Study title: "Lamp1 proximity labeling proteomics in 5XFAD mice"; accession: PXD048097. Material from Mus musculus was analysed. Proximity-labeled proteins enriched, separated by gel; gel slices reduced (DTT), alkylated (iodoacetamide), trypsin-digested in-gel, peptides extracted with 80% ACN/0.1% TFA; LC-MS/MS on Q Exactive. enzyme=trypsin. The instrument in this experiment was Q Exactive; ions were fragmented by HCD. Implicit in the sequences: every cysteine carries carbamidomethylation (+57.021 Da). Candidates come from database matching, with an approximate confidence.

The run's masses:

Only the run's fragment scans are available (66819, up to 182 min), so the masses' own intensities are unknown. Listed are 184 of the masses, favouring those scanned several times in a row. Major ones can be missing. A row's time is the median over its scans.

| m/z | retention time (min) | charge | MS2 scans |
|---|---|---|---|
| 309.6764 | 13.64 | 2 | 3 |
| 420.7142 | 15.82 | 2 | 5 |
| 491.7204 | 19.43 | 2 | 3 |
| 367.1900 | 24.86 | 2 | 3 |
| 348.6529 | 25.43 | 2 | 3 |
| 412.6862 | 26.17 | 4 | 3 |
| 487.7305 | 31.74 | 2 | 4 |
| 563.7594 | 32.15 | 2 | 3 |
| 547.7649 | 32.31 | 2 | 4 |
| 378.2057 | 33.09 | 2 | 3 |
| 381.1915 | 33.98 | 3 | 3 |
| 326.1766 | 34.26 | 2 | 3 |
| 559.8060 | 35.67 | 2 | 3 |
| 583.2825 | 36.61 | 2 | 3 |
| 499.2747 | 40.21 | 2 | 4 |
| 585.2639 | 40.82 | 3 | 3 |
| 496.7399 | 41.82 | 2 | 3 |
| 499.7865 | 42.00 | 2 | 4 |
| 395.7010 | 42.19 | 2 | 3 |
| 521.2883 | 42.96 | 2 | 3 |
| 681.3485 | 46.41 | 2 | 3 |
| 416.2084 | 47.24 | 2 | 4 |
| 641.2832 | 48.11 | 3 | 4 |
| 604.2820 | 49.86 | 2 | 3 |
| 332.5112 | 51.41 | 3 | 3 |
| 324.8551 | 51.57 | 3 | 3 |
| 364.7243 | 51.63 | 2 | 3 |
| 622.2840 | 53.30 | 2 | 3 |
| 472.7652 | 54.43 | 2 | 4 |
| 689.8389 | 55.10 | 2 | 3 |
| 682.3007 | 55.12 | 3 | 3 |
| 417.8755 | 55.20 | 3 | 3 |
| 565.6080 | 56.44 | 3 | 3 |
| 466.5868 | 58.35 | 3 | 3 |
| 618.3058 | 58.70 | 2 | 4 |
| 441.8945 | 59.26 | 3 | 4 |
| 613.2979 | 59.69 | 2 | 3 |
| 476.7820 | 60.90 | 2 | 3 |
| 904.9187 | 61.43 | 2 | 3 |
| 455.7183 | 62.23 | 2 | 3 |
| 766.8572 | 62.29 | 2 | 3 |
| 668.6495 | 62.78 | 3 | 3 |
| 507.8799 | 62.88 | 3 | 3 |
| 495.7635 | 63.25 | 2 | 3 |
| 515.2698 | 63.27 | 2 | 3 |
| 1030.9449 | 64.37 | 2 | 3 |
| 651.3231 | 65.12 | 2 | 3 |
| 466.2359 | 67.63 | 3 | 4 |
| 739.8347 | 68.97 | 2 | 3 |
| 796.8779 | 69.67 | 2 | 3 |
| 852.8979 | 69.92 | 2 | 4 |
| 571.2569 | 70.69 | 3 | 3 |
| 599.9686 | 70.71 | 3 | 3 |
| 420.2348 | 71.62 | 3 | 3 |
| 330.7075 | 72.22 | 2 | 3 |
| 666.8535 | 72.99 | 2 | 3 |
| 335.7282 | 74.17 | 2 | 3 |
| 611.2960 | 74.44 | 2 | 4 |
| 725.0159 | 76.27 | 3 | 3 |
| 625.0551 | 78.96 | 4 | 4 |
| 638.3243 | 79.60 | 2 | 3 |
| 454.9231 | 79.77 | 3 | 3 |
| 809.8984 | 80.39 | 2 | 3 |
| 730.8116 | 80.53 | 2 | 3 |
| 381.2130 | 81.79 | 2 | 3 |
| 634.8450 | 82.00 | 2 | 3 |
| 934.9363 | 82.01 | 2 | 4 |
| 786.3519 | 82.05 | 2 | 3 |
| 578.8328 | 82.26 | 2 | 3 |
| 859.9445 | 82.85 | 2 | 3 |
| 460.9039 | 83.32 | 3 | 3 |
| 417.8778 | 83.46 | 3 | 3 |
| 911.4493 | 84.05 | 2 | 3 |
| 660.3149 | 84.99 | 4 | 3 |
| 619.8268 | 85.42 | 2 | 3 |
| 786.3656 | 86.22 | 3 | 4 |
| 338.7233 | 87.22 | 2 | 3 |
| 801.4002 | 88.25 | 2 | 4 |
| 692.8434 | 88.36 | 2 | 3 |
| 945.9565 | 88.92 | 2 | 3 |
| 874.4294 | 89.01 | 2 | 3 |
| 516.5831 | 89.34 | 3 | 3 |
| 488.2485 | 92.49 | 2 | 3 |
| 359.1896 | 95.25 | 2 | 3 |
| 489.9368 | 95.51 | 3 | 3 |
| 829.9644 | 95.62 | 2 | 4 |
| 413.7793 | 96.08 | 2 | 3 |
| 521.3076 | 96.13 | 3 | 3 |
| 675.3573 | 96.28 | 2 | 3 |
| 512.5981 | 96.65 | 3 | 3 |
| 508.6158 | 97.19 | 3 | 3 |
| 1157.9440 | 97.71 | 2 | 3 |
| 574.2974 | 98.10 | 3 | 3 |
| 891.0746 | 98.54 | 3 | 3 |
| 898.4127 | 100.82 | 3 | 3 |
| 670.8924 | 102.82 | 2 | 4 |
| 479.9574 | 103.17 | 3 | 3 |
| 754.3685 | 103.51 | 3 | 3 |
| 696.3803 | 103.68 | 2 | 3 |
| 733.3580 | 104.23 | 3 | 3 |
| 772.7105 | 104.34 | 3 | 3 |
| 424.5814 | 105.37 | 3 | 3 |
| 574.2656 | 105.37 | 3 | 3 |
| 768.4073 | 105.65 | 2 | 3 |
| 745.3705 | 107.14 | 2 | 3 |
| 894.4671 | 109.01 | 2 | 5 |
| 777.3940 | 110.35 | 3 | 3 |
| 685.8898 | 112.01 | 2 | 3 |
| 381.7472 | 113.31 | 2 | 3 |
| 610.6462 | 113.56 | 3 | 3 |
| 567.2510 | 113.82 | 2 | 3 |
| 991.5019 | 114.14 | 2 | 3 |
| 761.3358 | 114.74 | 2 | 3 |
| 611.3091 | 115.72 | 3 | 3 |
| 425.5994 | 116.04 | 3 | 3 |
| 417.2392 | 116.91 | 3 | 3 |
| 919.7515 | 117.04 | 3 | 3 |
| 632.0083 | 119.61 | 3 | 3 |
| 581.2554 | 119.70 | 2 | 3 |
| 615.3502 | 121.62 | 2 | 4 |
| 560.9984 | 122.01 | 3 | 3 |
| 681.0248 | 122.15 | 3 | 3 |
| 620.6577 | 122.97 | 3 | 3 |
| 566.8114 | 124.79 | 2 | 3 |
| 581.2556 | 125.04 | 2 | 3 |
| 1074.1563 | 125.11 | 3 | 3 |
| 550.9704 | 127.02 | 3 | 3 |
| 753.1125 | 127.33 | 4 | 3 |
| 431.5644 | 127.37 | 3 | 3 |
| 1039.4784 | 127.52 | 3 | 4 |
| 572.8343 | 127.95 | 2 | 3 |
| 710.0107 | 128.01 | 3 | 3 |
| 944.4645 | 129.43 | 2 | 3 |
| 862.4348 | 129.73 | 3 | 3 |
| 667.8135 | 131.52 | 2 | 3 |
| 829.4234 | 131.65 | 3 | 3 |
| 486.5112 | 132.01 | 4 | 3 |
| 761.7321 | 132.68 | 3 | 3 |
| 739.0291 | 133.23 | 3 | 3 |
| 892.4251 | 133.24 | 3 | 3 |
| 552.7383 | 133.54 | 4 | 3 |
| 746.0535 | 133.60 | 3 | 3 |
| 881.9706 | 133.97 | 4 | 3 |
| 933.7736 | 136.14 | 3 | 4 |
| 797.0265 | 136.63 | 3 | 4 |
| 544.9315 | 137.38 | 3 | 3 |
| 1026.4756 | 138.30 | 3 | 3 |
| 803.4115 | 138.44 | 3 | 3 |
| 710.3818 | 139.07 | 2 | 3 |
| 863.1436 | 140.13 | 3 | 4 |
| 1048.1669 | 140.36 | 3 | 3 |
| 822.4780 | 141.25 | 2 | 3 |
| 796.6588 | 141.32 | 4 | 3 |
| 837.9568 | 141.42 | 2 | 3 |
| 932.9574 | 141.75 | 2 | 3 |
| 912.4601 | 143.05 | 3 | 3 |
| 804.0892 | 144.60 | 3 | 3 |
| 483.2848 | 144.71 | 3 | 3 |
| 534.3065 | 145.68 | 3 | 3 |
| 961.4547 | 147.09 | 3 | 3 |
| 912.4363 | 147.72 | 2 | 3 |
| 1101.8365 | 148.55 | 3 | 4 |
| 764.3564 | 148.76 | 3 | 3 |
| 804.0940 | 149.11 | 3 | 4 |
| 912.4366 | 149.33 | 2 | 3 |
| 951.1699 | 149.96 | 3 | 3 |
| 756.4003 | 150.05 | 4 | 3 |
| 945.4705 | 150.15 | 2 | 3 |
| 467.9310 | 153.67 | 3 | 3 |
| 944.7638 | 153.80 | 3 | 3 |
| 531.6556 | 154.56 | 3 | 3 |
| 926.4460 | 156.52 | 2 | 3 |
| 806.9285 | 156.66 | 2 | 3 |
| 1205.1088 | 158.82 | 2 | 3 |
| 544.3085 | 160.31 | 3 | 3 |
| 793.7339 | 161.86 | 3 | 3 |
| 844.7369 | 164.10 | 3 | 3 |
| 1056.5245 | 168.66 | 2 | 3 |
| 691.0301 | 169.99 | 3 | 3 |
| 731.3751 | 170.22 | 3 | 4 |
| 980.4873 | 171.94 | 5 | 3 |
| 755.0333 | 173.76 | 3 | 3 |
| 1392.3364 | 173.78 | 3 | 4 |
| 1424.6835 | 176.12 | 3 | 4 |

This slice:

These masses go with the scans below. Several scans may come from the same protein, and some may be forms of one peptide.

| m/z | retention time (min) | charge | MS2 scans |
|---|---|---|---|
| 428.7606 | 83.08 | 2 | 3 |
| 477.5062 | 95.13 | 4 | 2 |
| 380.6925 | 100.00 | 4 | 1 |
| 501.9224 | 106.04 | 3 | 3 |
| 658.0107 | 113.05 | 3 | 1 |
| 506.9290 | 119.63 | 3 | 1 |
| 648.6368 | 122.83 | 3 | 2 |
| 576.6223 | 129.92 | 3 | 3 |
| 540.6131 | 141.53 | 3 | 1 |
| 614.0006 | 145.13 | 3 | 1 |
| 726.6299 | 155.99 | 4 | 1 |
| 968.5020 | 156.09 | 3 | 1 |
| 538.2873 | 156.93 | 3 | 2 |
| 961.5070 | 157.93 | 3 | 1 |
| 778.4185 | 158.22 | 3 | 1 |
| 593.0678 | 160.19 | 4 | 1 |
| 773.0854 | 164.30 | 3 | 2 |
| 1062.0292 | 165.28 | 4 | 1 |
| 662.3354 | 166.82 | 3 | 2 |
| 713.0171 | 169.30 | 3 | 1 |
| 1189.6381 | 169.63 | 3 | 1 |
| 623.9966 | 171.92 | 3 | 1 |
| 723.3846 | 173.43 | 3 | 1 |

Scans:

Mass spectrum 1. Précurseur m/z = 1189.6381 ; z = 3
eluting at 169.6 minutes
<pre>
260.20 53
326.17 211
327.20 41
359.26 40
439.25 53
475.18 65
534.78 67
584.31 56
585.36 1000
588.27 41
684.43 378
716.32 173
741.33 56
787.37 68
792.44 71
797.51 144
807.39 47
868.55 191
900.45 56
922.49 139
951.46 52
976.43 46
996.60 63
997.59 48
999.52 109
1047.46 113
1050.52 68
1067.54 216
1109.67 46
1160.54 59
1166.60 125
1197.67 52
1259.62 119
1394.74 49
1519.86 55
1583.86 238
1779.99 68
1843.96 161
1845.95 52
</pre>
Ion assignments:
* 260.20 = y2
* 359.26 = y3
* 585.36 = y5
* 684.43 = y6
* 797.51 = y7
* 868.55 = y8
* 996.60 = y9
* 1109.67 = y10
* 1583.86 = y14
* 792.44 = y14^2
* 1843.96 = y16
* 922.49 = y16^2
* 1067.54 = b10
* 1166.60 = b11
* 1519.86 = y14-64
* 1779.99 = y16-64
* 741.33 = b7-17
* 951.46 = b9-17
* 1050.52 = b10-17
* 326.17 = VPE internal
* 327.20 = VLN internal
* 439.25 = IVPE internal
* 475.18 = PTM(ox)E internal
* 588.27 = PTM(ox)EL internal
* 716.32 = PTM(ox)ELQ internal
Interpretation: FLGPDNNPLVVLNLSEPYPTM(ox)ELQAIVPEVLK with an M+1 precursor
Probability correct: 0.80
Runners-up: FLGPDNNPLVVLN(deam)LSEPYPTM(ox)ELQAIVPEVLK, probability 0.05; something else, probability 0.15
Source protein: Inactive phospholipase C-like protein 2 (Plcl2, Q8K394)

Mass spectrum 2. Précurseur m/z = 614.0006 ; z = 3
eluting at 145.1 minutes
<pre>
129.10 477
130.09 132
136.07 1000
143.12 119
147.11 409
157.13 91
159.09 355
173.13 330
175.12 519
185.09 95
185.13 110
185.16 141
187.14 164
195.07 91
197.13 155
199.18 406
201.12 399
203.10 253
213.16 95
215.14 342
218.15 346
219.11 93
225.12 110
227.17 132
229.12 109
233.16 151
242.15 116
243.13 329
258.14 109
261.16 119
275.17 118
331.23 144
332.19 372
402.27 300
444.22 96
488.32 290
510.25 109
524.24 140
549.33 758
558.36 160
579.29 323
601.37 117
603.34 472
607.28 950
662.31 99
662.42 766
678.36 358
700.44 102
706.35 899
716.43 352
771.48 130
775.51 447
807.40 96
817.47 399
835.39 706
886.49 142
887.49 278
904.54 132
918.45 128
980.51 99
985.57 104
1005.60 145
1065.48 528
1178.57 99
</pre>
Ion assignments:
* 147.11 = y1
* 218.15 = y2
* 331.23 = y3
* 402.27 = y4
* 549.33 = y5
* 275.17 = y5^2
* 662.42 = y6
* 775.51 = y7
* 904.54 = y8
* 1005.60 = y9
* 444.22 = b4
* 607.28 = b5
* 706.35 = b6
* 835.39 = b7
* 1065.48 = b9
* 1178.57 = b10
* 129.10 = y1-18
* 130.09 = y1-17
* 201.12 = y2-17
* 524.24 = b9-18^2
* 579.29 = a5
* 807.40 = a7
* 157.13 = AL-28 internal
* 185.13 = AL internal
* 199.18 = LI-28 internal
* 215.14 = EL-28 internal
* 219.11 = FA internal
* 225.12 = EL-18 internal
* 227.17 = LI internal
* 229.12 = VE internal
* 233.16 = IF-28 internal
* 243.13 = EL internal
* 261.16 = IF internal
* 332.19 = IFA internal
* 136.07 = imm Y
Interpretation: ARESYVETELIFALAK
Probability correct: 0.99
Source protein: Clathrin heavy chain 1 (Cltc, Q68FD5)

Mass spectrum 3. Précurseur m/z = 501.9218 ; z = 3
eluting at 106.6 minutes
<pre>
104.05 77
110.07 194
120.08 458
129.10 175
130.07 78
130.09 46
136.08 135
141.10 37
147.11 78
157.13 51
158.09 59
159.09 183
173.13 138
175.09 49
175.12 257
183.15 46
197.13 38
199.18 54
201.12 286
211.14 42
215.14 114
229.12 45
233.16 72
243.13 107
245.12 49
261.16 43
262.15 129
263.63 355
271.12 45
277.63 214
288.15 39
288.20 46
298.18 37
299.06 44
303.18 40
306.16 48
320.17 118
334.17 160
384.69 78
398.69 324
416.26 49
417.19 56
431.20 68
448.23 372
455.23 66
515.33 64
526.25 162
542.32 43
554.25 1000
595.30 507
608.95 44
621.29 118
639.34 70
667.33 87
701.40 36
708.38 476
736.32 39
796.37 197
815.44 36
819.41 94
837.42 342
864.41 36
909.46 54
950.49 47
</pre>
Ion assignments:
* 175.12 = y1
* 262.15 = y2
* 448.23 = y3
* 595.30 = y4
* 708.38 = y5
* 837.42 = y6
* 288.15 = b2
* 417.19 = b3
* 554.25 = b4
* 277.63 = b4^2
* 667.33 = b5
* 334.17 = b5^2
* 796.37 = b6
* 398.69 = b6^2
* 909.46 = b7
* 455.23 = b7^2
* 158.09 = y1-17
* 245.12 = y2-17
* 431.20 = y3-17
* 819.41 = y6-18
* 271.12 = b2-17
* 526.25 = a4
* 639.34 = a5
* 215.14 = LE-28 internal
* 233.16 = LF-28 internal
* 243.13 = LE internal
* 261.16 = LF internal
* 104.05 = imm M
* 110.07 = imm H
* 120.08 = imm F
* 159.09 = imm W
Interpretation: MREHLELFWSR
Probability correct: 0.99
Source protein: Clathrin heavy chain 1 (Cltc, Q68FD5)

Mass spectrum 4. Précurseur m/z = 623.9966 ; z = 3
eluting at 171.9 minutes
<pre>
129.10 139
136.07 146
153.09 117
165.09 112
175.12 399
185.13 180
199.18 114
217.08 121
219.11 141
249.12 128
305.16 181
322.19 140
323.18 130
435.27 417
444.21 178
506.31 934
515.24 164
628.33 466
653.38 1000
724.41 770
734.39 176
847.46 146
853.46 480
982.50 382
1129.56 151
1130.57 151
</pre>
Ion assignments:
* 175.12 = y1
* 322.19 = y2
* 435.27 = y3
* 506.31 = y4
* 653.38 = y5
* 724.41 = y6
* 853.46 = y7
* 982.50 = y8
* 1129.56 = y9
* 185.13 = b2
* 628.33 = b6
* 305.16 = y2-17
* 219.11 = AF internal
* 444.21 = ISNE internal
* 1130.57 = y9 iso1
Interpretation: IAISNELFEEAFAIFR
Probability correct: 0.99
Source protein: Clathrin heavy chain 1 (Cltc, Q68FD5)

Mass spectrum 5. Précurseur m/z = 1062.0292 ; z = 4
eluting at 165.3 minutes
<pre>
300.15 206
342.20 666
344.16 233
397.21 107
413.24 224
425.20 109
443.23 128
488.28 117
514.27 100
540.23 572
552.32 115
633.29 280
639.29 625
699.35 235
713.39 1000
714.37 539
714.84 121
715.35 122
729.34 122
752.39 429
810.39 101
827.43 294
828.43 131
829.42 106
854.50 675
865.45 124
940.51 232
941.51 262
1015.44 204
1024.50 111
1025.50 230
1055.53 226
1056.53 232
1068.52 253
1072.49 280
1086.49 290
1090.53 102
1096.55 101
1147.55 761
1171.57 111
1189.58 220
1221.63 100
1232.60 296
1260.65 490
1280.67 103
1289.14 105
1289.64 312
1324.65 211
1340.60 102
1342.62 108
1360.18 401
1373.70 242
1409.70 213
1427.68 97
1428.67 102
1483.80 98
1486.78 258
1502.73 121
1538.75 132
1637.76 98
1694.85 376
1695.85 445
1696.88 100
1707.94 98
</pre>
Ion assignments:
* 488.28 = y4
* 713.39 = y6
* 828.43 = y7
* 941.51 = y8
* 1056.53 = y9
* 1483.80 = y13
* 1694.85 = y15
* 1024.50 = y18^2
* 1232.60 = y22^2
* 1289.14 = y23^2
* 1360.18 = y25^2
* 1409.70 = y26^2
* 342.20 = b3
* 413.24 = b4
* 729.34 = b7
* 1072.49 = b10
* 1171.57 = b11
* 1427.68 = b14
* 1324.65 = b26^2
* 1538.75 = b30^2
* 300.15 = IAD internal
* 344.16 = PM(ox)V internal
* 443.23 = PM(ox)VV internal
* 1289.64 = y23^2 iso1
* 1428.67 = b14 iso1
* 1695.85 = y15 iso1
Interpretation: DLIADSNPM(ox)VVANAVAALSEISESHPNSNLLDLN(deam)PQNINK
Probability correct: 0.65
Runners-up: DLIADSNPM(ox)VVANAVAALSEISESHPNSNLLDLNPQ(deam)NINK, probability 0.10; something else, probability 0.25
Source protein: AP-2 complex subunit beta (Ap2b1, Q9DBG3), if the peptide is right

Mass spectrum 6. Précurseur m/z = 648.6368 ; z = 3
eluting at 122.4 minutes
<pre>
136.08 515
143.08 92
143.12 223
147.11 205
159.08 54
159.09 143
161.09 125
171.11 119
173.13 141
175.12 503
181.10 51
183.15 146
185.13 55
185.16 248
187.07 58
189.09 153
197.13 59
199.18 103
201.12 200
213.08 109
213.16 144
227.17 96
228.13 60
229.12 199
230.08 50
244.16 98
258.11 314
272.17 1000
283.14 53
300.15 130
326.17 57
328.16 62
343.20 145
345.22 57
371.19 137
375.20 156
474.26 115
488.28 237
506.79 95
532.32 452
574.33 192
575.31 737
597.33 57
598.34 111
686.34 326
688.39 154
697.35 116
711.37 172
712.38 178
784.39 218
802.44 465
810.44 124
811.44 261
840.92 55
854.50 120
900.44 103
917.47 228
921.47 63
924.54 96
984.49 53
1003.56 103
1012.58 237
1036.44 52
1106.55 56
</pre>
Ion assignments:
* 175.12 = y1
* 375.20 = y3
* 488.28 = y4
* 575.31 = y5
* 688.39 = y6
* 802.44 = y7
* 917.47 = y8
* 189.09 = b2
* 900.44 = y8-17
* 161.09 = a2
* 300.15 = IDA internal
* 136.08 = imm Y
Interpretation: TSIDAYDNFDNISLAQ(deam)R
Probability correct: 0.98
Source protein: Clathrin heavy chain 1 (Cltc, Q68FD5)

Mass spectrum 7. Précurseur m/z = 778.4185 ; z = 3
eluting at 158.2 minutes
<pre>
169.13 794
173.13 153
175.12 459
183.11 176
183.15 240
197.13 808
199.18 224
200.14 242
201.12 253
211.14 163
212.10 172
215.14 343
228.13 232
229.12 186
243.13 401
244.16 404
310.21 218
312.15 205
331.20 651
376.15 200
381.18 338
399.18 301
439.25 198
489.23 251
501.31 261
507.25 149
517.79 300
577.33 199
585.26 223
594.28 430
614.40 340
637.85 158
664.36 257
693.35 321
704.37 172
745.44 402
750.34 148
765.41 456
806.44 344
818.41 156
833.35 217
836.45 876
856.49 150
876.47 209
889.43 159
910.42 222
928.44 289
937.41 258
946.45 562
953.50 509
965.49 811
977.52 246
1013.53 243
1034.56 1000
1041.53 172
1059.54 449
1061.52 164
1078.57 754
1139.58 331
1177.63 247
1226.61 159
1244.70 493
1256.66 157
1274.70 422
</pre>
Ion assignments:
* 244.16 = y2
* 331.20 = y3
* 577.33 = y5
* 664.36 = y6
* 765.41 = y7
* 836.45 = y8
* 965.49 = y9
* 1078.57 = y10
* 1177.63 = y11
* 1274.70 = y12
* 637.85 = y12^2
* 489.23 = b4
* 818.41 = b7
* 889.43 = b8
* 946.45 = b9
* 1059.54 = b10
* 928.44 = b9-18
* 1041.53 = b10-18
* 199.18 = a2
* 310.21 = LPV internal
* 376.15 = IDM(ox) internal
* 439.25 = PVIE internal
Interpretation: LIDM(ox)LSEAGLPVIEATSFVSPK
Probability correct: 0.99
Source protein: Hydroxymethylglutaryl-CoA lyase, mitochondrial (Hmgcl, P38060)

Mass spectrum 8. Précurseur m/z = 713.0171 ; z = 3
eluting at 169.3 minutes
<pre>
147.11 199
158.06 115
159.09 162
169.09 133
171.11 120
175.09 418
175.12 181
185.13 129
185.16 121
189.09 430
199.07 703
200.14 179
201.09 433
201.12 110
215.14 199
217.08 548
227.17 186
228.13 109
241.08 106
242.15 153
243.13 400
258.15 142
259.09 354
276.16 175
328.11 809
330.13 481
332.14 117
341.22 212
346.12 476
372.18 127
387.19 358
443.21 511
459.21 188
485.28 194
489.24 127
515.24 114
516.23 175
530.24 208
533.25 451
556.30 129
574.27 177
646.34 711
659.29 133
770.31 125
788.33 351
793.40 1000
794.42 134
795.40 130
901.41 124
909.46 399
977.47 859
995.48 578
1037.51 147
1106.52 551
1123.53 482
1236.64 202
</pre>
Ion assignments:
* 147.11 = y1
* 276.16 = y2
* 533.25 = y4
* 646.34 = y5
* 793.40 = y6
* 995.48 = y7
* 1123.53 = y8
* 1236.64 = y9
* 217.08 = b2
* 346.12 = b3
* 459.21 = b4
* 530.24 = b5
* 659.29 = b6
* 788.33 = b7
* 901.41 = b8
* 258.15 = y2-18
* 387.19 = y3-18
* 515.24 = y4-18
* 516.23 = y4-17
* 977.47 = y7-18
* 489.24 = y7-18^2
* 1106.52 = y8-17
* 795.40 = y12-18^2
* 199.07 = b2-18
* 328.11 = b3-18
* 770.31 = b7-18
* 189.09 = a2
* 185.13 = LA internal
* 201.09 = AE internal
* 215.14 = EL-28 internal
* 227.17 = LL internal
* 241.08 = EE-18 internal
* 242.15 = LQ internal
* 243.13 = EL internal
* 259.09 = EE internal
* 330.13 = AEE internal
* 443.21 = ELAE internal
* 159.09 = imm W
Interpretation: DTELAEELLQW(ox)FLQEEK
Probability correct: 0.90
Source protein: Clathrin heavy chain 1 (Cltc, Q68FD5)

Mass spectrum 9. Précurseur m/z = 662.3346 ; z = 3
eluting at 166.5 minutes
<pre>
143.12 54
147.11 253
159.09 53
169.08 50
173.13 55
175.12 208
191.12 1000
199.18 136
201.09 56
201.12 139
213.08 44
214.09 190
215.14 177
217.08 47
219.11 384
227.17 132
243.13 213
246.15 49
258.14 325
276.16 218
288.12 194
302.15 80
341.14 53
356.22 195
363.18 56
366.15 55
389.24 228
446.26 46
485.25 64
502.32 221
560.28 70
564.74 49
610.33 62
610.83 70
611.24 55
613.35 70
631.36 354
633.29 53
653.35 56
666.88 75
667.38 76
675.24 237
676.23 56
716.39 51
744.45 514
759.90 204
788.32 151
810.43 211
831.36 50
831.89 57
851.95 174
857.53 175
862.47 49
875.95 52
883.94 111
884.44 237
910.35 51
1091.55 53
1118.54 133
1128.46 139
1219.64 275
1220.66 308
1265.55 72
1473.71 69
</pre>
Ion assignments:
* 147.11 = y1
* 276.16 = y2
* 389.24 = y3
* 502.32 = y4
* 631.36 = y5
* 744.45 = y6
* 857.53 = y7
* 1219.64 = y10
* 610.33 = y10^2
* 666.88 = y11^2
* 759.90 = y13^2
* 810.43 = y14^2
* 883.94 = y15^2
* 219.11 = b2
* 366.15 = b3
* 1128.46 = b10
* 258.14 = y2-18
* 613.35 = y5-18
* 851.95 = y15-64^2
* 302.15 = b3-64
* 191.12 = a2
* 199.18 = LI-28 internal
* 215.14 = IE-28 internal
* 227.17 = LI internal
* 243.13 = IE internal
* 288.12 = TAD internal
* 356.22 = LIE internal
* 610.83 = y10^2 iso1
* 667.38 = y11^2 iso1
Interpretation: AFM(ox)TADLPNELIELLEK with a sodium ion in place of a proton (+21.982 Da) (unlocalised)
Probability correct: 0.90
Source protein: Clathrin heavy chain 1 (Cltc, Q68FD5)

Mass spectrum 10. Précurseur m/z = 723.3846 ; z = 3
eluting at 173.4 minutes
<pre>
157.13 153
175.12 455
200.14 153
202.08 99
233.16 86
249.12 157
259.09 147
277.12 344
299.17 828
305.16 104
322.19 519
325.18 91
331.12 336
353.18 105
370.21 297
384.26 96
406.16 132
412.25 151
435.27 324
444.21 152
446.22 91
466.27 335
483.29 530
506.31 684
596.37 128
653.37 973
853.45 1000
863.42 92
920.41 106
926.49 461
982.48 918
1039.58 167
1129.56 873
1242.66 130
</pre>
Relative to scan 4, this peptide measures about 298.16 Da heavier. Shared peaks include that scan's y1, y2, y3, y4, y5, y7, y8 and y9. Shifted by that mass: that scan's b2 to 483.29 (b5 here), b6 to 926.49 (b9 here).
Ion assignments:
* 175.12 = y1
* 322.19 = y2
* 435.27 = y3
* 506.31 = y4
* 653.37 = y5
* 853.45 = y7
* 982.48 = y8
* 1129.56 = y9
* 1242.66 = y10
* 299.17 = b3
* 412.25 = b4
* 483.29 = b5
* 596.37 = b6
* 926.49 = b9
* 1039.58 = b10
* 305.16 = y2-17
* 466.27 = b5-17
* 157.13 = a2
* 384.26 = a4
* 202.08 = SN internal
* 249.12 = FE-28 internal
* 259.09 = EE internal
* 277.12 = FE internal
* 331.12 = SNE internal
* 370.21 = ANIA internal
* 406.16 = FEE internal
* 444.21 = ISNE internal
Interpretation: IANIAISNELFEEAFAIFR
Probability correct: 0.99
Source protein: Clathrin heavy chain 1 (Cltc, Q68FD5)

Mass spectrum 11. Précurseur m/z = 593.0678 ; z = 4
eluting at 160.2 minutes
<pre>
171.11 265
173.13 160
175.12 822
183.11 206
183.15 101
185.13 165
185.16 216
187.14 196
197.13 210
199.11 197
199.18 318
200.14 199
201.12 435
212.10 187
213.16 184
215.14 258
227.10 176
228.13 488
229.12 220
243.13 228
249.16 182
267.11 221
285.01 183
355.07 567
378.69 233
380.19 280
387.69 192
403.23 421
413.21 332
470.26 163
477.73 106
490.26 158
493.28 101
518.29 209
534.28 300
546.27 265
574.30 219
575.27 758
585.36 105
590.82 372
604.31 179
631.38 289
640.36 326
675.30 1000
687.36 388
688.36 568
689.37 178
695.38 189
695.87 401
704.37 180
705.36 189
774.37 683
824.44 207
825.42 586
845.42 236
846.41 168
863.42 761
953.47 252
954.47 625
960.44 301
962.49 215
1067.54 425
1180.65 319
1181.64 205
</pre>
Ion assignments:
* 175.12 = y1
* 403.23 = y3
* 575.27 = y5
* 688.36 = y6
* 825.42 = y7
* 413.21 = y7^2
* 954.47 = y8
* 477.73 = y8^2
* 1067.54 = y9
* 534.28 = y9^2
* 1180.65 = y10
* 590.82 = y10^2
* 640.36 = y11^2
* 704.37 = y12^2
* 490.26 = b4
* 604.31 = b5
* 705.36 = b6
* 863.42 = b8
* 962.49 = b9
* 695.38 = y12-18^2
* 695.87 = y12-17^2
* 824.44 = y15-17^2
* 774.37 = b7-18
* 387.69 = b7-18^2
* 845.42 = b8-18
* 846.41 = b8-17
* 171.11 = AV internal
* 185.16 = VL-28 internal
* 200.14 = VQ-28 internal
* 201.12 = N(deam)L-28 internal
* 213.16 = VL internal
* 215.14 = IE-28 internal
* 228.13 = VQ internal
* 229.12 = N(deam)L internal
* 243.13 = IE internal
* 267.11 = EH internal
* 380.19 = IEH internal
* 493.28 = LIEH internal
Interpretation: KFDVNTSAVQVLIEHIGN(deam)LDR
Probability correct: 0.98
Source protein: Clathrin heavy chain 1 (Cltc, Q68FD5)

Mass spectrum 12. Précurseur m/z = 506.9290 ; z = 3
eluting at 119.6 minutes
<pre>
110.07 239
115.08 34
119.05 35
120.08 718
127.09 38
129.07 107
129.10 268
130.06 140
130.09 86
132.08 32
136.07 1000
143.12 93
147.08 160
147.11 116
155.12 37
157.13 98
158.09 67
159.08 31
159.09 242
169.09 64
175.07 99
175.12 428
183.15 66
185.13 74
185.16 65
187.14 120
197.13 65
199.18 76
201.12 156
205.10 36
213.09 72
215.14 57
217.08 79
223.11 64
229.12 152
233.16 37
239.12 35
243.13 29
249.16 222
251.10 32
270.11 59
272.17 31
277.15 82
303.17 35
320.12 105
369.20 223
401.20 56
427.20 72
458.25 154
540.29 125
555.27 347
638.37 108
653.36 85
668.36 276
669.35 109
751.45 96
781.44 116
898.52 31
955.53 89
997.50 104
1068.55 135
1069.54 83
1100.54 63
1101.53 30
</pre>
Ion assignments:
* 175.12 = y1
* 369.20 = y3
* 555.27 = y4
* 668.36 = y5
* 781.44 = y6
* 1068.55 = y9
* 175.07 = b2
* 158.09 = y1-17
* 320.12 = b3-18
* 147.08 = a2
* 157.13 = LA-28 internal
* 159.08 = AS internal
* 185.13 = LA internal
* 215.14 = EI-28 internal
* 217.08 = SE internal
* 223.11 = SY-28 internal
* 243.13 = EI internal
* 249.16 = YL-28 internal
* 251.10 = SY internal
* 277.15 = YL internal
* 110.07 = imm H
* 136.07 = imm Y
* 159.09 = imm W
Interpretation: SSYLASEILWGHR
Probability correct: 0.99
Source protein: Inward rectifier potassium channel 4 (Kcnj4, P52189)

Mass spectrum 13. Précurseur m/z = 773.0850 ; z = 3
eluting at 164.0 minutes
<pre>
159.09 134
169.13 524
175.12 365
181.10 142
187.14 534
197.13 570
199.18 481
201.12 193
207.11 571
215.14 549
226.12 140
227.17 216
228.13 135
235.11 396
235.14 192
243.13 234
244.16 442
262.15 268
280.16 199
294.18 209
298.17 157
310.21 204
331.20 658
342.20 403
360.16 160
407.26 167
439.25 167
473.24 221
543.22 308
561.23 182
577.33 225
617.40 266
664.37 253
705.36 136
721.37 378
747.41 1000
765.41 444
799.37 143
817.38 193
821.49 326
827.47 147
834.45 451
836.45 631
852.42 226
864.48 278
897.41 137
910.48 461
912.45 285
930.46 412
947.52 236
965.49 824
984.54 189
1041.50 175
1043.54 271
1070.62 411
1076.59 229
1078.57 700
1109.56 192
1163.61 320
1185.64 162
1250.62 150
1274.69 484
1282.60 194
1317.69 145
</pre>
Compared with scan 7, this peptide measures about 16.00 Da lighter. Recurring here: that scan's y3, y5, y6, y7, y8, y9, y10 and y12. Shifted by that mass: scan 7's b4 to 473.24, b9 to 930.46, b10 to 1043.54.
Ion assignments:
* 244.16 = y2
* 331.20 = y3
* 577.33 = y5
* 664.37 = y6
* 765.41 = y7
* 836.45 = y8
* 965.49 = y9
* 1078.57 = y10
* 1274.69 = y12
* 227.17 = b2
* 342.20 = b3
* 473.24 = b4
* 930.46 = b9
* 1043.54 = b10
* 280.16 = y5-18^2
* 912.45 = b9-18
* 199.18 = a2
* 169.13 = PV-28 internal
* 197.13 = PV internal
* 201.12 = LS internal
* 215.14 = IE-28 internal
* 243.13 = IE internal
* 310.21 = LPV internal
* 360.16 = IDM internal
* 439.25 = PVIE internal
Interpretation: LIDMLSEAGLPVIEATSFVSPK
Probability correct: 0.99
Source protein: Hydroxymethylglutaryl-CoA lyase, mitochondrial (Hmgcl, P38060)
Another precursor seems to contribute: SFFSEIISSVSDVK/2 at m/z 772.90, with b2 235.11, y7 721.37, y8 834.45, y10 1076.59, y11 1163.61

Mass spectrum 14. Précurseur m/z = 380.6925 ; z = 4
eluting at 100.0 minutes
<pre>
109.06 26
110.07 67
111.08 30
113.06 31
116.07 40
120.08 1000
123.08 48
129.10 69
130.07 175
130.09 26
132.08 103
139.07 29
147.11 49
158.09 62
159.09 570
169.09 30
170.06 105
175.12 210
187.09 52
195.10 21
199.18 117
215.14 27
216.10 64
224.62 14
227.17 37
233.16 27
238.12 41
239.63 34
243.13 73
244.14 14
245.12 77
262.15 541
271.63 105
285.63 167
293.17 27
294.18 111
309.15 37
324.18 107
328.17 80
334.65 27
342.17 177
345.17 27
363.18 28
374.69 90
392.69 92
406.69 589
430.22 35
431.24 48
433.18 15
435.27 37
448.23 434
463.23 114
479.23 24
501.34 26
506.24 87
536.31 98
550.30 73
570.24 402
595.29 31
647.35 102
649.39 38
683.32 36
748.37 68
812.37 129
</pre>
Compared with scan 3, the neutral mass is about 16.00 Da heavier. The peaks in common include that scan's y1, y2, y3 and y4. Moved by the same mass, divided by the ion's charge: scan 3's b3 to 433.18, b4 to 570.24, b4^2 to 285.63, b5 to 683.32, b5^2 to 342.17.
Ion assignments:
* 175.12 = y1
* 262.15 = y2
* 448.23 = y3
* 224.62 = y3^2
* 595.29 = y4
* 433.18 = b3
* 570.24 = b4
* 285.63 = b4^2
* 683.32 = b5
* 342.17 = b5^2
* 812.37 = b6
* 406.69 = b6^2
* 463.23 = b7^2
* 309.15 = b7^3
* 158.09 = y1-17
* 244.14 = y2-18
* 245.12 = y2-17
* 430.22 = y3-18
* 216.10 = y3-17^2
* 506.24 = b4-64
* 748.37 = b6-64
* 215.14 = LE-28 internal
* 243.13 = LE internal
* 110.07 = imm H
* 120.08 = imm F
* 159.09 = imm W
Interpretation: M(ox)REHLELFWSR
Probability correct: 0.99
Source protein: Clathrin heavy chain 1 (Cltc, Q68FD5)

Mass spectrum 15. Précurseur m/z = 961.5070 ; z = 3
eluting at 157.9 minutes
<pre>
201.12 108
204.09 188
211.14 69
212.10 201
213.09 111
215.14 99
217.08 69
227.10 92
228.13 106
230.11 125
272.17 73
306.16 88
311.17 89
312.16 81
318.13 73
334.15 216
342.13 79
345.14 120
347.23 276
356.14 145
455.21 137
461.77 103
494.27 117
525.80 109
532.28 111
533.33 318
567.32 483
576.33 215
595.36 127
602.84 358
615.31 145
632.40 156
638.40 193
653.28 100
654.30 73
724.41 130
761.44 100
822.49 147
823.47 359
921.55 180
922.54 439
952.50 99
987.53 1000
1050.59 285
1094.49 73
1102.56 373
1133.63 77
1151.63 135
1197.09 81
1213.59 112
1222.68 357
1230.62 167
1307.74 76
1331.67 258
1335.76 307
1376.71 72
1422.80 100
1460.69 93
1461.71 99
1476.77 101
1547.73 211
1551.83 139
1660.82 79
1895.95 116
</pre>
Ion assignments:
* 347.23 = y3
* 533.33 = y5
* 632.40 = y6
* 761.44 = y7
* 987.53 = y9
* 494.27 = y9^2
* 1102.56 = y10
* 1230.62 = y11
* 1331.67 = y12
* 1460.69 = y13
* 1547.73 = y14
* 1660.82 = y15
* 595.36 = b5
* 724.41 = b6
* 823.47 = b7
* 922.54 = b8
* 461.77 = b8^2
* 1050.59 = b9
* 525.80 = b9^2
* 1151.63 = b10
* 576.33 = b10^2
* 1222.68 = b11
* 1335.76 = b12
* 1422.80 = b13
* 1551.83 = b14
* 1895.95 = b17
* 215.14 = y4-17^2
* 1213.59 = y11-17
* 1133.63 = b10-18
* 567.32 = b10-18^2
* 602.84 = b11-18^2
* 201.12 = LS internal
* 211.14 = PL internal
* 212.10 = QT-18 internal
* 213.09 = DP internal
* 217.08 = SE internal
* 227.10 = PE internal
* 228.13 = VQ internal
* 230.11 = QT internal
* 318.13 = SET internal
* 342.13 = DPE internal
* 345.14 = TQD internal
* 356.14 = PEE internal
* 455.21 = PEEV internal
Interpretation: RPLIDQ(deam)VVQTALSETQDPEEVSVTVK
Probability correct: 0.99
Source protein: Clathrin heavy chain 1 (Cltc, Q68FD5)

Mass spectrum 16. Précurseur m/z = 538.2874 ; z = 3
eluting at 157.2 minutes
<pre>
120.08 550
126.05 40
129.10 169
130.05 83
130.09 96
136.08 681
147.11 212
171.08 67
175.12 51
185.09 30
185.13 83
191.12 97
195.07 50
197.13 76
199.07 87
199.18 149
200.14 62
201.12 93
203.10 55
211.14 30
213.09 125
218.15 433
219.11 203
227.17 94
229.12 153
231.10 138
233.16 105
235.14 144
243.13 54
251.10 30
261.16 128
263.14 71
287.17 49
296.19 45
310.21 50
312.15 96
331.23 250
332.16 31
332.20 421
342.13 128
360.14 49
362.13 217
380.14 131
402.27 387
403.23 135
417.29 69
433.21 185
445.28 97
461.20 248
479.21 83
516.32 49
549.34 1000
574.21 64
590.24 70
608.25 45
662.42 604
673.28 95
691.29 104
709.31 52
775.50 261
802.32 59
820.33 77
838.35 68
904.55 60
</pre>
Against scan 2, this peptide measures about 227.14 Da lighter. The peaks in common include scan 2's y1, y2, y3, y4, y5, y6, y7 and y8. Moved by the same mass: that scan's b5 to 380.14 (b3 here), b6 to 479.21 (b4 here), b7 to 608.25 (b5 here), b9 to 838.35 (b7 here).
Ion assignments:
* 147.11 = y1
* 218.15 = y2
* 331.23 = y3
* 402.27 = y4
* 549.34 = y5
* 662.42 = y6
* 775.50 = y7
* 904.55 = y8
* 380.14 = b3
* 479.21 = b4
* 608.25 = b5
* 709.31 = b6
* 838.35 = b7
* 129.10 = y1-18
* 130.09 = y1-17
* 200.14 = y2-18
* 201.12 = y2-17
* 199.07 = b2-18
* 362.13 = b3-18
* 461.20 = b4-18
* 590.24 = b5-18
* 691.29 = b6-18
* 820.33 = b7-18
* 185.13 = AL internal
* 191.12 = FA-28 internal
* 199.18 = LI-28 internal
* 203.10 = ET-28 internal
* 213.09 = ET-18 internal
* 219.11 = FA internal
* 227.17 = LI internal
* 229.12 = VE internal
* 231.10 = ET internal
* 233.16 = IF-28 internal
* 235.14 = YV-28 internal
* 243.13 = EL internal
* 251.10 = SY internal
* 261.16 = IF internal
* 263.14 = YV internal
* 332.20 = IFA internal
* 342.13 = ETE-18 internal
* 360.14 = ETE internal
* 403.23 = FALA internal
* 445.28 = LIFA internal
* 120.08 = imm F
* 136.08 = imm Y
Interpretation: ESYVETELIFALAK
Probability correct: 0.99
Source protein: Clathrin heavy chain 1 (Cltc, Q68FD5)

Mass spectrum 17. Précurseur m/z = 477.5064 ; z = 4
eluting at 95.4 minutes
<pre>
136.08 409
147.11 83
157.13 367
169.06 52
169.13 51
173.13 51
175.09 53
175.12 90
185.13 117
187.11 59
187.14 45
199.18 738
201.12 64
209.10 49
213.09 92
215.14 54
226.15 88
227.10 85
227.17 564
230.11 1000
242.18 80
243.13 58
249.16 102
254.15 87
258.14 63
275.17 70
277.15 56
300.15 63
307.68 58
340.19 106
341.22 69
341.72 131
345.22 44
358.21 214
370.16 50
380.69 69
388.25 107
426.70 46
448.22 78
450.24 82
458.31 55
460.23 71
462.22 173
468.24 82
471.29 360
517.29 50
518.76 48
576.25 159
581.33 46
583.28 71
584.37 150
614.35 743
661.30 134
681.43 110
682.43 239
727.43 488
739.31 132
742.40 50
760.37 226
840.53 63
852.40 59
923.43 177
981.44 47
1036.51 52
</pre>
Ion assignments: nothing assigned
Interpretation: no reliable match

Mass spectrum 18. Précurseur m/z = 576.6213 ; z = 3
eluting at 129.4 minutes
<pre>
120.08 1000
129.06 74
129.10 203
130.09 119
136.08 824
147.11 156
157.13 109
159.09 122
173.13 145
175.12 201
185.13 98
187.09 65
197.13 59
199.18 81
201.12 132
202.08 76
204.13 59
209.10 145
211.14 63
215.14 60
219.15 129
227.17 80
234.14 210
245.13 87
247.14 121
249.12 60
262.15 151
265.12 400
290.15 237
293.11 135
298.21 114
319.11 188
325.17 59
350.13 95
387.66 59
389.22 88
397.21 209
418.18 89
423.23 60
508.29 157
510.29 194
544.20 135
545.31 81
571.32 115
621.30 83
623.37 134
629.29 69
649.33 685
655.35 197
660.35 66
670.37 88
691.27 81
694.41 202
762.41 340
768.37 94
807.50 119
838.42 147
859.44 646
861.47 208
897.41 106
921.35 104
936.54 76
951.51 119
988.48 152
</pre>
Ion assignments:
* 147.11 = y1
* 234.14 = y2
* 397.21 = y3
* 510.29 = y4
* 623.37 = y5
* 694.41 = y6
* 807.50 = y7
* 936.54 = y8
* 209.10 = b2
* 544.20 = b5
* 691.27 = b6
* 921.35 = b8
* 129.10 = y1-18
* 130.09 = y1-17
* 387.66 = b7-18^2
* 298.21 = LAI internal
* 120.08 = imm F
* 136.08 = imm Y
Interpretation: AHM(ox)GMFTELAILYSK
Probability correct: 0.55
Runners-up: AHMGM(ox)FTELAILYSK, probability 0.40
Source protein: Clathrin heavy chain 1 (Cltc, Q68FD5)
Another precursor seems to contribute: YEGFFGLYR/2 at m/z 576.28, with y1 175.12, b2 293.11, b3 350.13, y4 508.29, y5 655.35, y7 859.44, y8 988.48

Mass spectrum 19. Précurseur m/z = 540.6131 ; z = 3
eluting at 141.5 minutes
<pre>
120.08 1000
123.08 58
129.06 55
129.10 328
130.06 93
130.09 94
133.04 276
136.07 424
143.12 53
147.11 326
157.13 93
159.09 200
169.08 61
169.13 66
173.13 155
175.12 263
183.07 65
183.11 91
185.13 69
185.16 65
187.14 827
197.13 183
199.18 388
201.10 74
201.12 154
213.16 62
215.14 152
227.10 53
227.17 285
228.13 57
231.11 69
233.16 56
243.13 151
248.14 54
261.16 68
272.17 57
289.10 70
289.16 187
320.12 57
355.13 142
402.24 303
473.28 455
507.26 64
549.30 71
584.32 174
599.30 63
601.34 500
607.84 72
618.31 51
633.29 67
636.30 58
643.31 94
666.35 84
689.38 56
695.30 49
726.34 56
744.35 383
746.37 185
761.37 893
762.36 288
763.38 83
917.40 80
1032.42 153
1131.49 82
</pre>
Ion assignments:
* 175.12 = y1
* 289.16 = y2
* 402.24 = y3
* 473.28 = y4
* 601.34 = y5
* 761.37 = y6
* 227.17 = b2
* 599.30 = b6
* 746.37 = b7
* 744.35 = y6-17
* 199.18 = a2
* 129.06 = AG internal
* 157.13 = AL-28 internal
* 185.13 = AL internal
* 215.14 = LE-28 internal
* 228.13 = LN internal
* 233.16 = FI-28 internal
* 243.13 = LE internal
* 261.16 = FI internal
* 289.10 = CQ internal
* 320.12 = GDF internal
* 120.08 = imm F
* 133.04 = imm C(cam)
Interpretation: LLEAGDFICQALNR
Probability correct: 0.99
Source protein: Hydroxymethylglutaryl-CoA lyase, mitochondrial (Hmgcl, P38060)

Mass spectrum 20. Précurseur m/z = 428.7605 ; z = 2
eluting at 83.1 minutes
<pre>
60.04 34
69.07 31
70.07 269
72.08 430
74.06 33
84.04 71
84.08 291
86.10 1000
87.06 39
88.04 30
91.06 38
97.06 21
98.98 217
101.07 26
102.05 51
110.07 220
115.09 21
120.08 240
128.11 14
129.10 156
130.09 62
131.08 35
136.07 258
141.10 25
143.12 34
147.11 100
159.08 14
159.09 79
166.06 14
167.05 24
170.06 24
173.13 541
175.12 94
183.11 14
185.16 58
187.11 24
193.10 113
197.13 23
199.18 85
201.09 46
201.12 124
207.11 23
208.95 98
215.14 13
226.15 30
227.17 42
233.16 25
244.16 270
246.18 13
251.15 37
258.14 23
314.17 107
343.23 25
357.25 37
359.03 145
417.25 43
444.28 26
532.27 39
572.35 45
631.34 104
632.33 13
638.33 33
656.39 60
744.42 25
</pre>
Ion assignments:
* 147.11 = y1
* 244.16 = y2
* 343.23 = y3
* 656.39 = y6
* 201.12 = b2
* 129.10 = y1-18
* 130.09 = y1-17
* 226.15 = y2-18
* 183.11 = b2-18
* 60.04 = a1
* 173.13 = a2
* 197.13 = VP internal
* 201.09 = AE internal
* 314.17 = IAE internal
* 70.07 = imm P
* 72.08 = imm V
* 84.04 = imm E-18
* 84.08 = imm K-17
* 86.10 = imm L/I
* 102.05 = imm E
Interpretation: SIAELVPK
Probability correct: 0.55
Runners-up: SIVP(ox)TPVK, probability 0.05; something else, probability 0.40
Source protein: V-type proton ATPase subunit d 1 (Atp6v0d1, P51863), if the peptide is right

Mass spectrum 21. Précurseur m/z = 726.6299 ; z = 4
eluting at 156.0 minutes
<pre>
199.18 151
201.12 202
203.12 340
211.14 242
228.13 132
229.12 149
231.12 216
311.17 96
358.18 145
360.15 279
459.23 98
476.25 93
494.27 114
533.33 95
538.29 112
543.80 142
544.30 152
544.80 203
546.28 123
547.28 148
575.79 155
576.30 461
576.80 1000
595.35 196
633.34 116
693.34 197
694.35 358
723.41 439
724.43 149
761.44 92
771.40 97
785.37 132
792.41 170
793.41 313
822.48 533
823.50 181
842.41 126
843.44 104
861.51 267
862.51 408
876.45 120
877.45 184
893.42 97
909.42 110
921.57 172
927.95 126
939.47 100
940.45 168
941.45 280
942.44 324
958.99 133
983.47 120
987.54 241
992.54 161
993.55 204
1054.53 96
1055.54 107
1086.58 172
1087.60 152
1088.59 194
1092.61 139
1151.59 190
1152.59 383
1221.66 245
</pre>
Ion assignments:
* 533.33 = y5
* 761.44 = y7
* 987.54 = y9
* 494.27 = y9^2
* 785.37 = y14^2
* 927.95 = y17^2
* 595.35 = b5
* 723.41 = b6
* 822.48 = b7
* 958.99 = b17^2
* 983.47 = y18-17^2
Interpretation: RPLIDQVVQTALSETQDPEEVSVTVK, carrying a sodium ion in place of a proton (+21.982 Da) at an undetermined site
Probability correct: 0.40
Runners-up: something else, probability 0.60
Source protein: Clathrin heavy chain 1 (Cltc, Q68FD5), if the peptide is right

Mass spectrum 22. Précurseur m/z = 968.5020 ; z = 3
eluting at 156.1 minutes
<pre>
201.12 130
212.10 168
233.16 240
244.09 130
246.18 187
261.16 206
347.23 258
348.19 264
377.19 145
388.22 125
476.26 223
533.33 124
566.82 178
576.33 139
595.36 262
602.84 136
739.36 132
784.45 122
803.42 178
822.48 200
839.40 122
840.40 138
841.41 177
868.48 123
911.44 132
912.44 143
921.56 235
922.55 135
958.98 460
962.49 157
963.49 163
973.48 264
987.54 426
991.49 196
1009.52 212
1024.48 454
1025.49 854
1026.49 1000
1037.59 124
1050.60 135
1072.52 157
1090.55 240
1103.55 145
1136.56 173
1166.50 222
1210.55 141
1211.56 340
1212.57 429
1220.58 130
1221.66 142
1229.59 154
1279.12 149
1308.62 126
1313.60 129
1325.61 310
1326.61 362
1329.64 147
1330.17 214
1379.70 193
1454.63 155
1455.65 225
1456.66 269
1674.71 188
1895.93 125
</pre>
Ion assignments:
* 246.18 = y2
* 347.23 = y3
* 533.33 = y5
* 987.54 = y9
* 1212.57 = y22^2
* 595.36 = b5
* 822.48 = b7
* 921.56 = b8
* 958.98 = b17^2
* 1136.56 = b20^2
* 1229.59 = b22^2
* 1279.12 = b23^2
* 1329.64 = b24^2
* 566.82 = b10-18^2
* 602.84 = b11-17^2
* 1220.58 = b22-18^2
* 962.49 = precursor-18^3
Interpretation: RPLIDQVVQTALSETQDPEEVSVTVK with a sodium ion in place of a proton (+21.982 Da) (unlocalised)
Probability correct: 0.40
Runners-up: something else, probability 0.60
Source protein: Clathrin heavy chain 1 (Cltc, Q68FD5), if the peptide is right

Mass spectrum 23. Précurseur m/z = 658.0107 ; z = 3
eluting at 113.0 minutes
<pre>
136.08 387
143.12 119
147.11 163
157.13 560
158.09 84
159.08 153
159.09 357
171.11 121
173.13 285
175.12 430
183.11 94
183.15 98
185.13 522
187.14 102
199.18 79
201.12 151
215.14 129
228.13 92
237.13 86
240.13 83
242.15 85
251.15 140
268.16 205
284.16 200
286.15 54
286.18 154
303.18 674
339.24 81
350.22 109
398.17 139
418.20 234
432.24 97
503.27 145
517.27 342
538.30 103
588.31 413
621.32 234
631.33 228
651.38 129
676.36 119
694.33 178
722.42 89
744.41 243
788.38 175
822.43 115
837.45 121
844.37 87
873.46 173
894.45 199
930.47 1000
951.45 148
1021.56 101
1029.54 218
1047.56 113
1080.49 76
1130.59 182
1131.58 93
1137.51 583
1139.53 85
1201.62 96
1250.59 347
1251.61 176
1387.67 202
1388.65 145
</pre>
Ion assignments:
* 175.12 = y1
* 303.18 = y3
* 418.20 = y4
* 517.27 = y5
* 588.31 = y6
* 788.38 = y8
* 951.45 = y9
* 1080.49 = y10
* 1137.51 = y11
* 1250.59 = y12
* 1387.67 = y13
* 694.33 = y13^2
* 894.45 = y17^2
* 185.13 = b2
* 722.42 = b7
* 1021.56 = b10
* 158.09 = y1-17
* 286.15 = y3-17
* 157.13 = a2
* 143.12 = LG-28 internal
* 159.08 = AS internal
* 171.11 = LG internal
* 187.14 = TL-28 internal
* 215.14 = TL internal
* 237.13 = VH internal
* 242.15 = AAV internal
* 251.15 = HL internal
* 350.22 = LVH internal
* 136.08 = imm Y
Interpretation: LASTLVHLGEYQ(deam)AAVDGAR
Probability correct: 0.95
Source protein: Clathrin heavy chain 1 (Cltc, Q68FD5)

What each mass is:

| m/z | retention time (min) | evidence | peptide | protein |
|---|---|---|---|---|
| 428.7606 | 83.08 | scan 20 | SIAELVPK (uncertain) | Atp6v0d1, if the peptide is right |
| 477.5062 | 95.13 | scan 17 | unassigned | - |
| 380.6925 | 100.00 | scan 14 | M(ox)REHLELFWSR | Cltc |
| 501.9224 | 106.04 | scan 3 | MREHLELFWSR | Cltc |
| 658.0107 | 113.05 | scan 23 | LASTLVHLGEYQ(deam)AAVDGAR | Cltc |
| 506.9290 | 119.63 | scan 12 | SSYLASEILWGHR | Kcnj4 |
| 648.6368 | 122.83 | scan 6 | TSIDAYDNFDNISLAQ(deam)R | Cltc |
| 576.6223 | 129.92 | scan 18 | AHM(ox)GMFTELAILYSK (site uncertain) | Cltc |
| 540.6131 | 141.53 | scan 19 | LLEAGDFICQALNR | Hmgcl |
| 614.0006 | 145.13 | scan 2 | ARESYVETELIFALAK | Cltc |
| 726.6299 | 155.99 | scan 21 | RPLIDQVVQTALSETQDPEEVSVTVK plus a sodium ion in place of a proton (+21.982 Da), site not determined (only a guess) | Cltc, if the peptide is right |
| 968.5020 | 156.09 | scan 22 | RPLIDQVVQTALSETQDPEEVSVTVK with a sodium ion in place of a proton (+21.982 Da) (unlocalised) (only a guess) | Cltc, if the peptide is right |
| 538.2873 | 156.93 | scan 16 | ESYVETELIFALAK | Cltc |
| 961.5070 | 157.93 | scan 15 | RPLIDQ(deam)VVQTALSETQDPEEVSVTVK | Cltc |
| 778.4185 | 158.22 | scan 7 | LIDM(ox)LSEAGLPVIEATSFVSPK | Hmgcl |
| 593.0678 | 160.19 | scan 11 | KFDVNTSAVQVLIEHIGN(deam)LDR | Cltc |
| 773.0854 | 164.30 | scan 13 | LIDMLSEAGLPVIEATSFVSPK | Hmgcl |
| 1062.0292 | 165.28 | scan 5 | DLIADSNPM(ox)VVANAVAALSEISESHPNSNLLDLN(deam)PQNINK (uncertain) | Ap2b1, if the peptide is right |
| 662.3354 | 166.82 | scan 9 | AFM(ox)TADLPNELIELLEK, carrying a sodium ion in place of a proton (+21.982 Da) at an undetermined site | Cltc |
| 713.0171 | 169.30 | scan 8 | DTELAEELLQW(ox)FLQEEK | Cltc |
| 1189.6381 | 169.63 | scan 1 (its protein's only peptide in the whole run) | FLGPDNNPLVVLNLSEPYPTM(ox)ELQAIVPEVLK with an M+1 precursor (uncertain) | Plcl2 (rests on one peptide) |
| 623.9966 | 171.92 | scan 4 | IAISNELFEEAFAIFR | Cltc |
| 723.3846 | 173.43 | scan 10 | IANIAISNELFEEAFAIFR | Cltc |

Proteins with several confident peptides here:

- Scans 2, 3, 4, 6, 8, 9, 10, 11, 14, 15, 16, 18 and 23: 12 peptides of Clathrin heavy chain 1 (Cltc, Q68FD5). These scans cover residues 968-1010, 1055-1094, 1164-1179, 1227-1245, 1312-1326, 1332-1342, 1482-1498 and 1546-1562 of its 1675 residues. Scans 21 and 22 may belong here too.
- Scans 7, 13 and 19: 2 peptides of Hydroxymethylglutaryl-CoA lyase, mitochondrial (Hmgcl, P38060). These scans cover residues 59-80 and 299-312 of its 325 residues.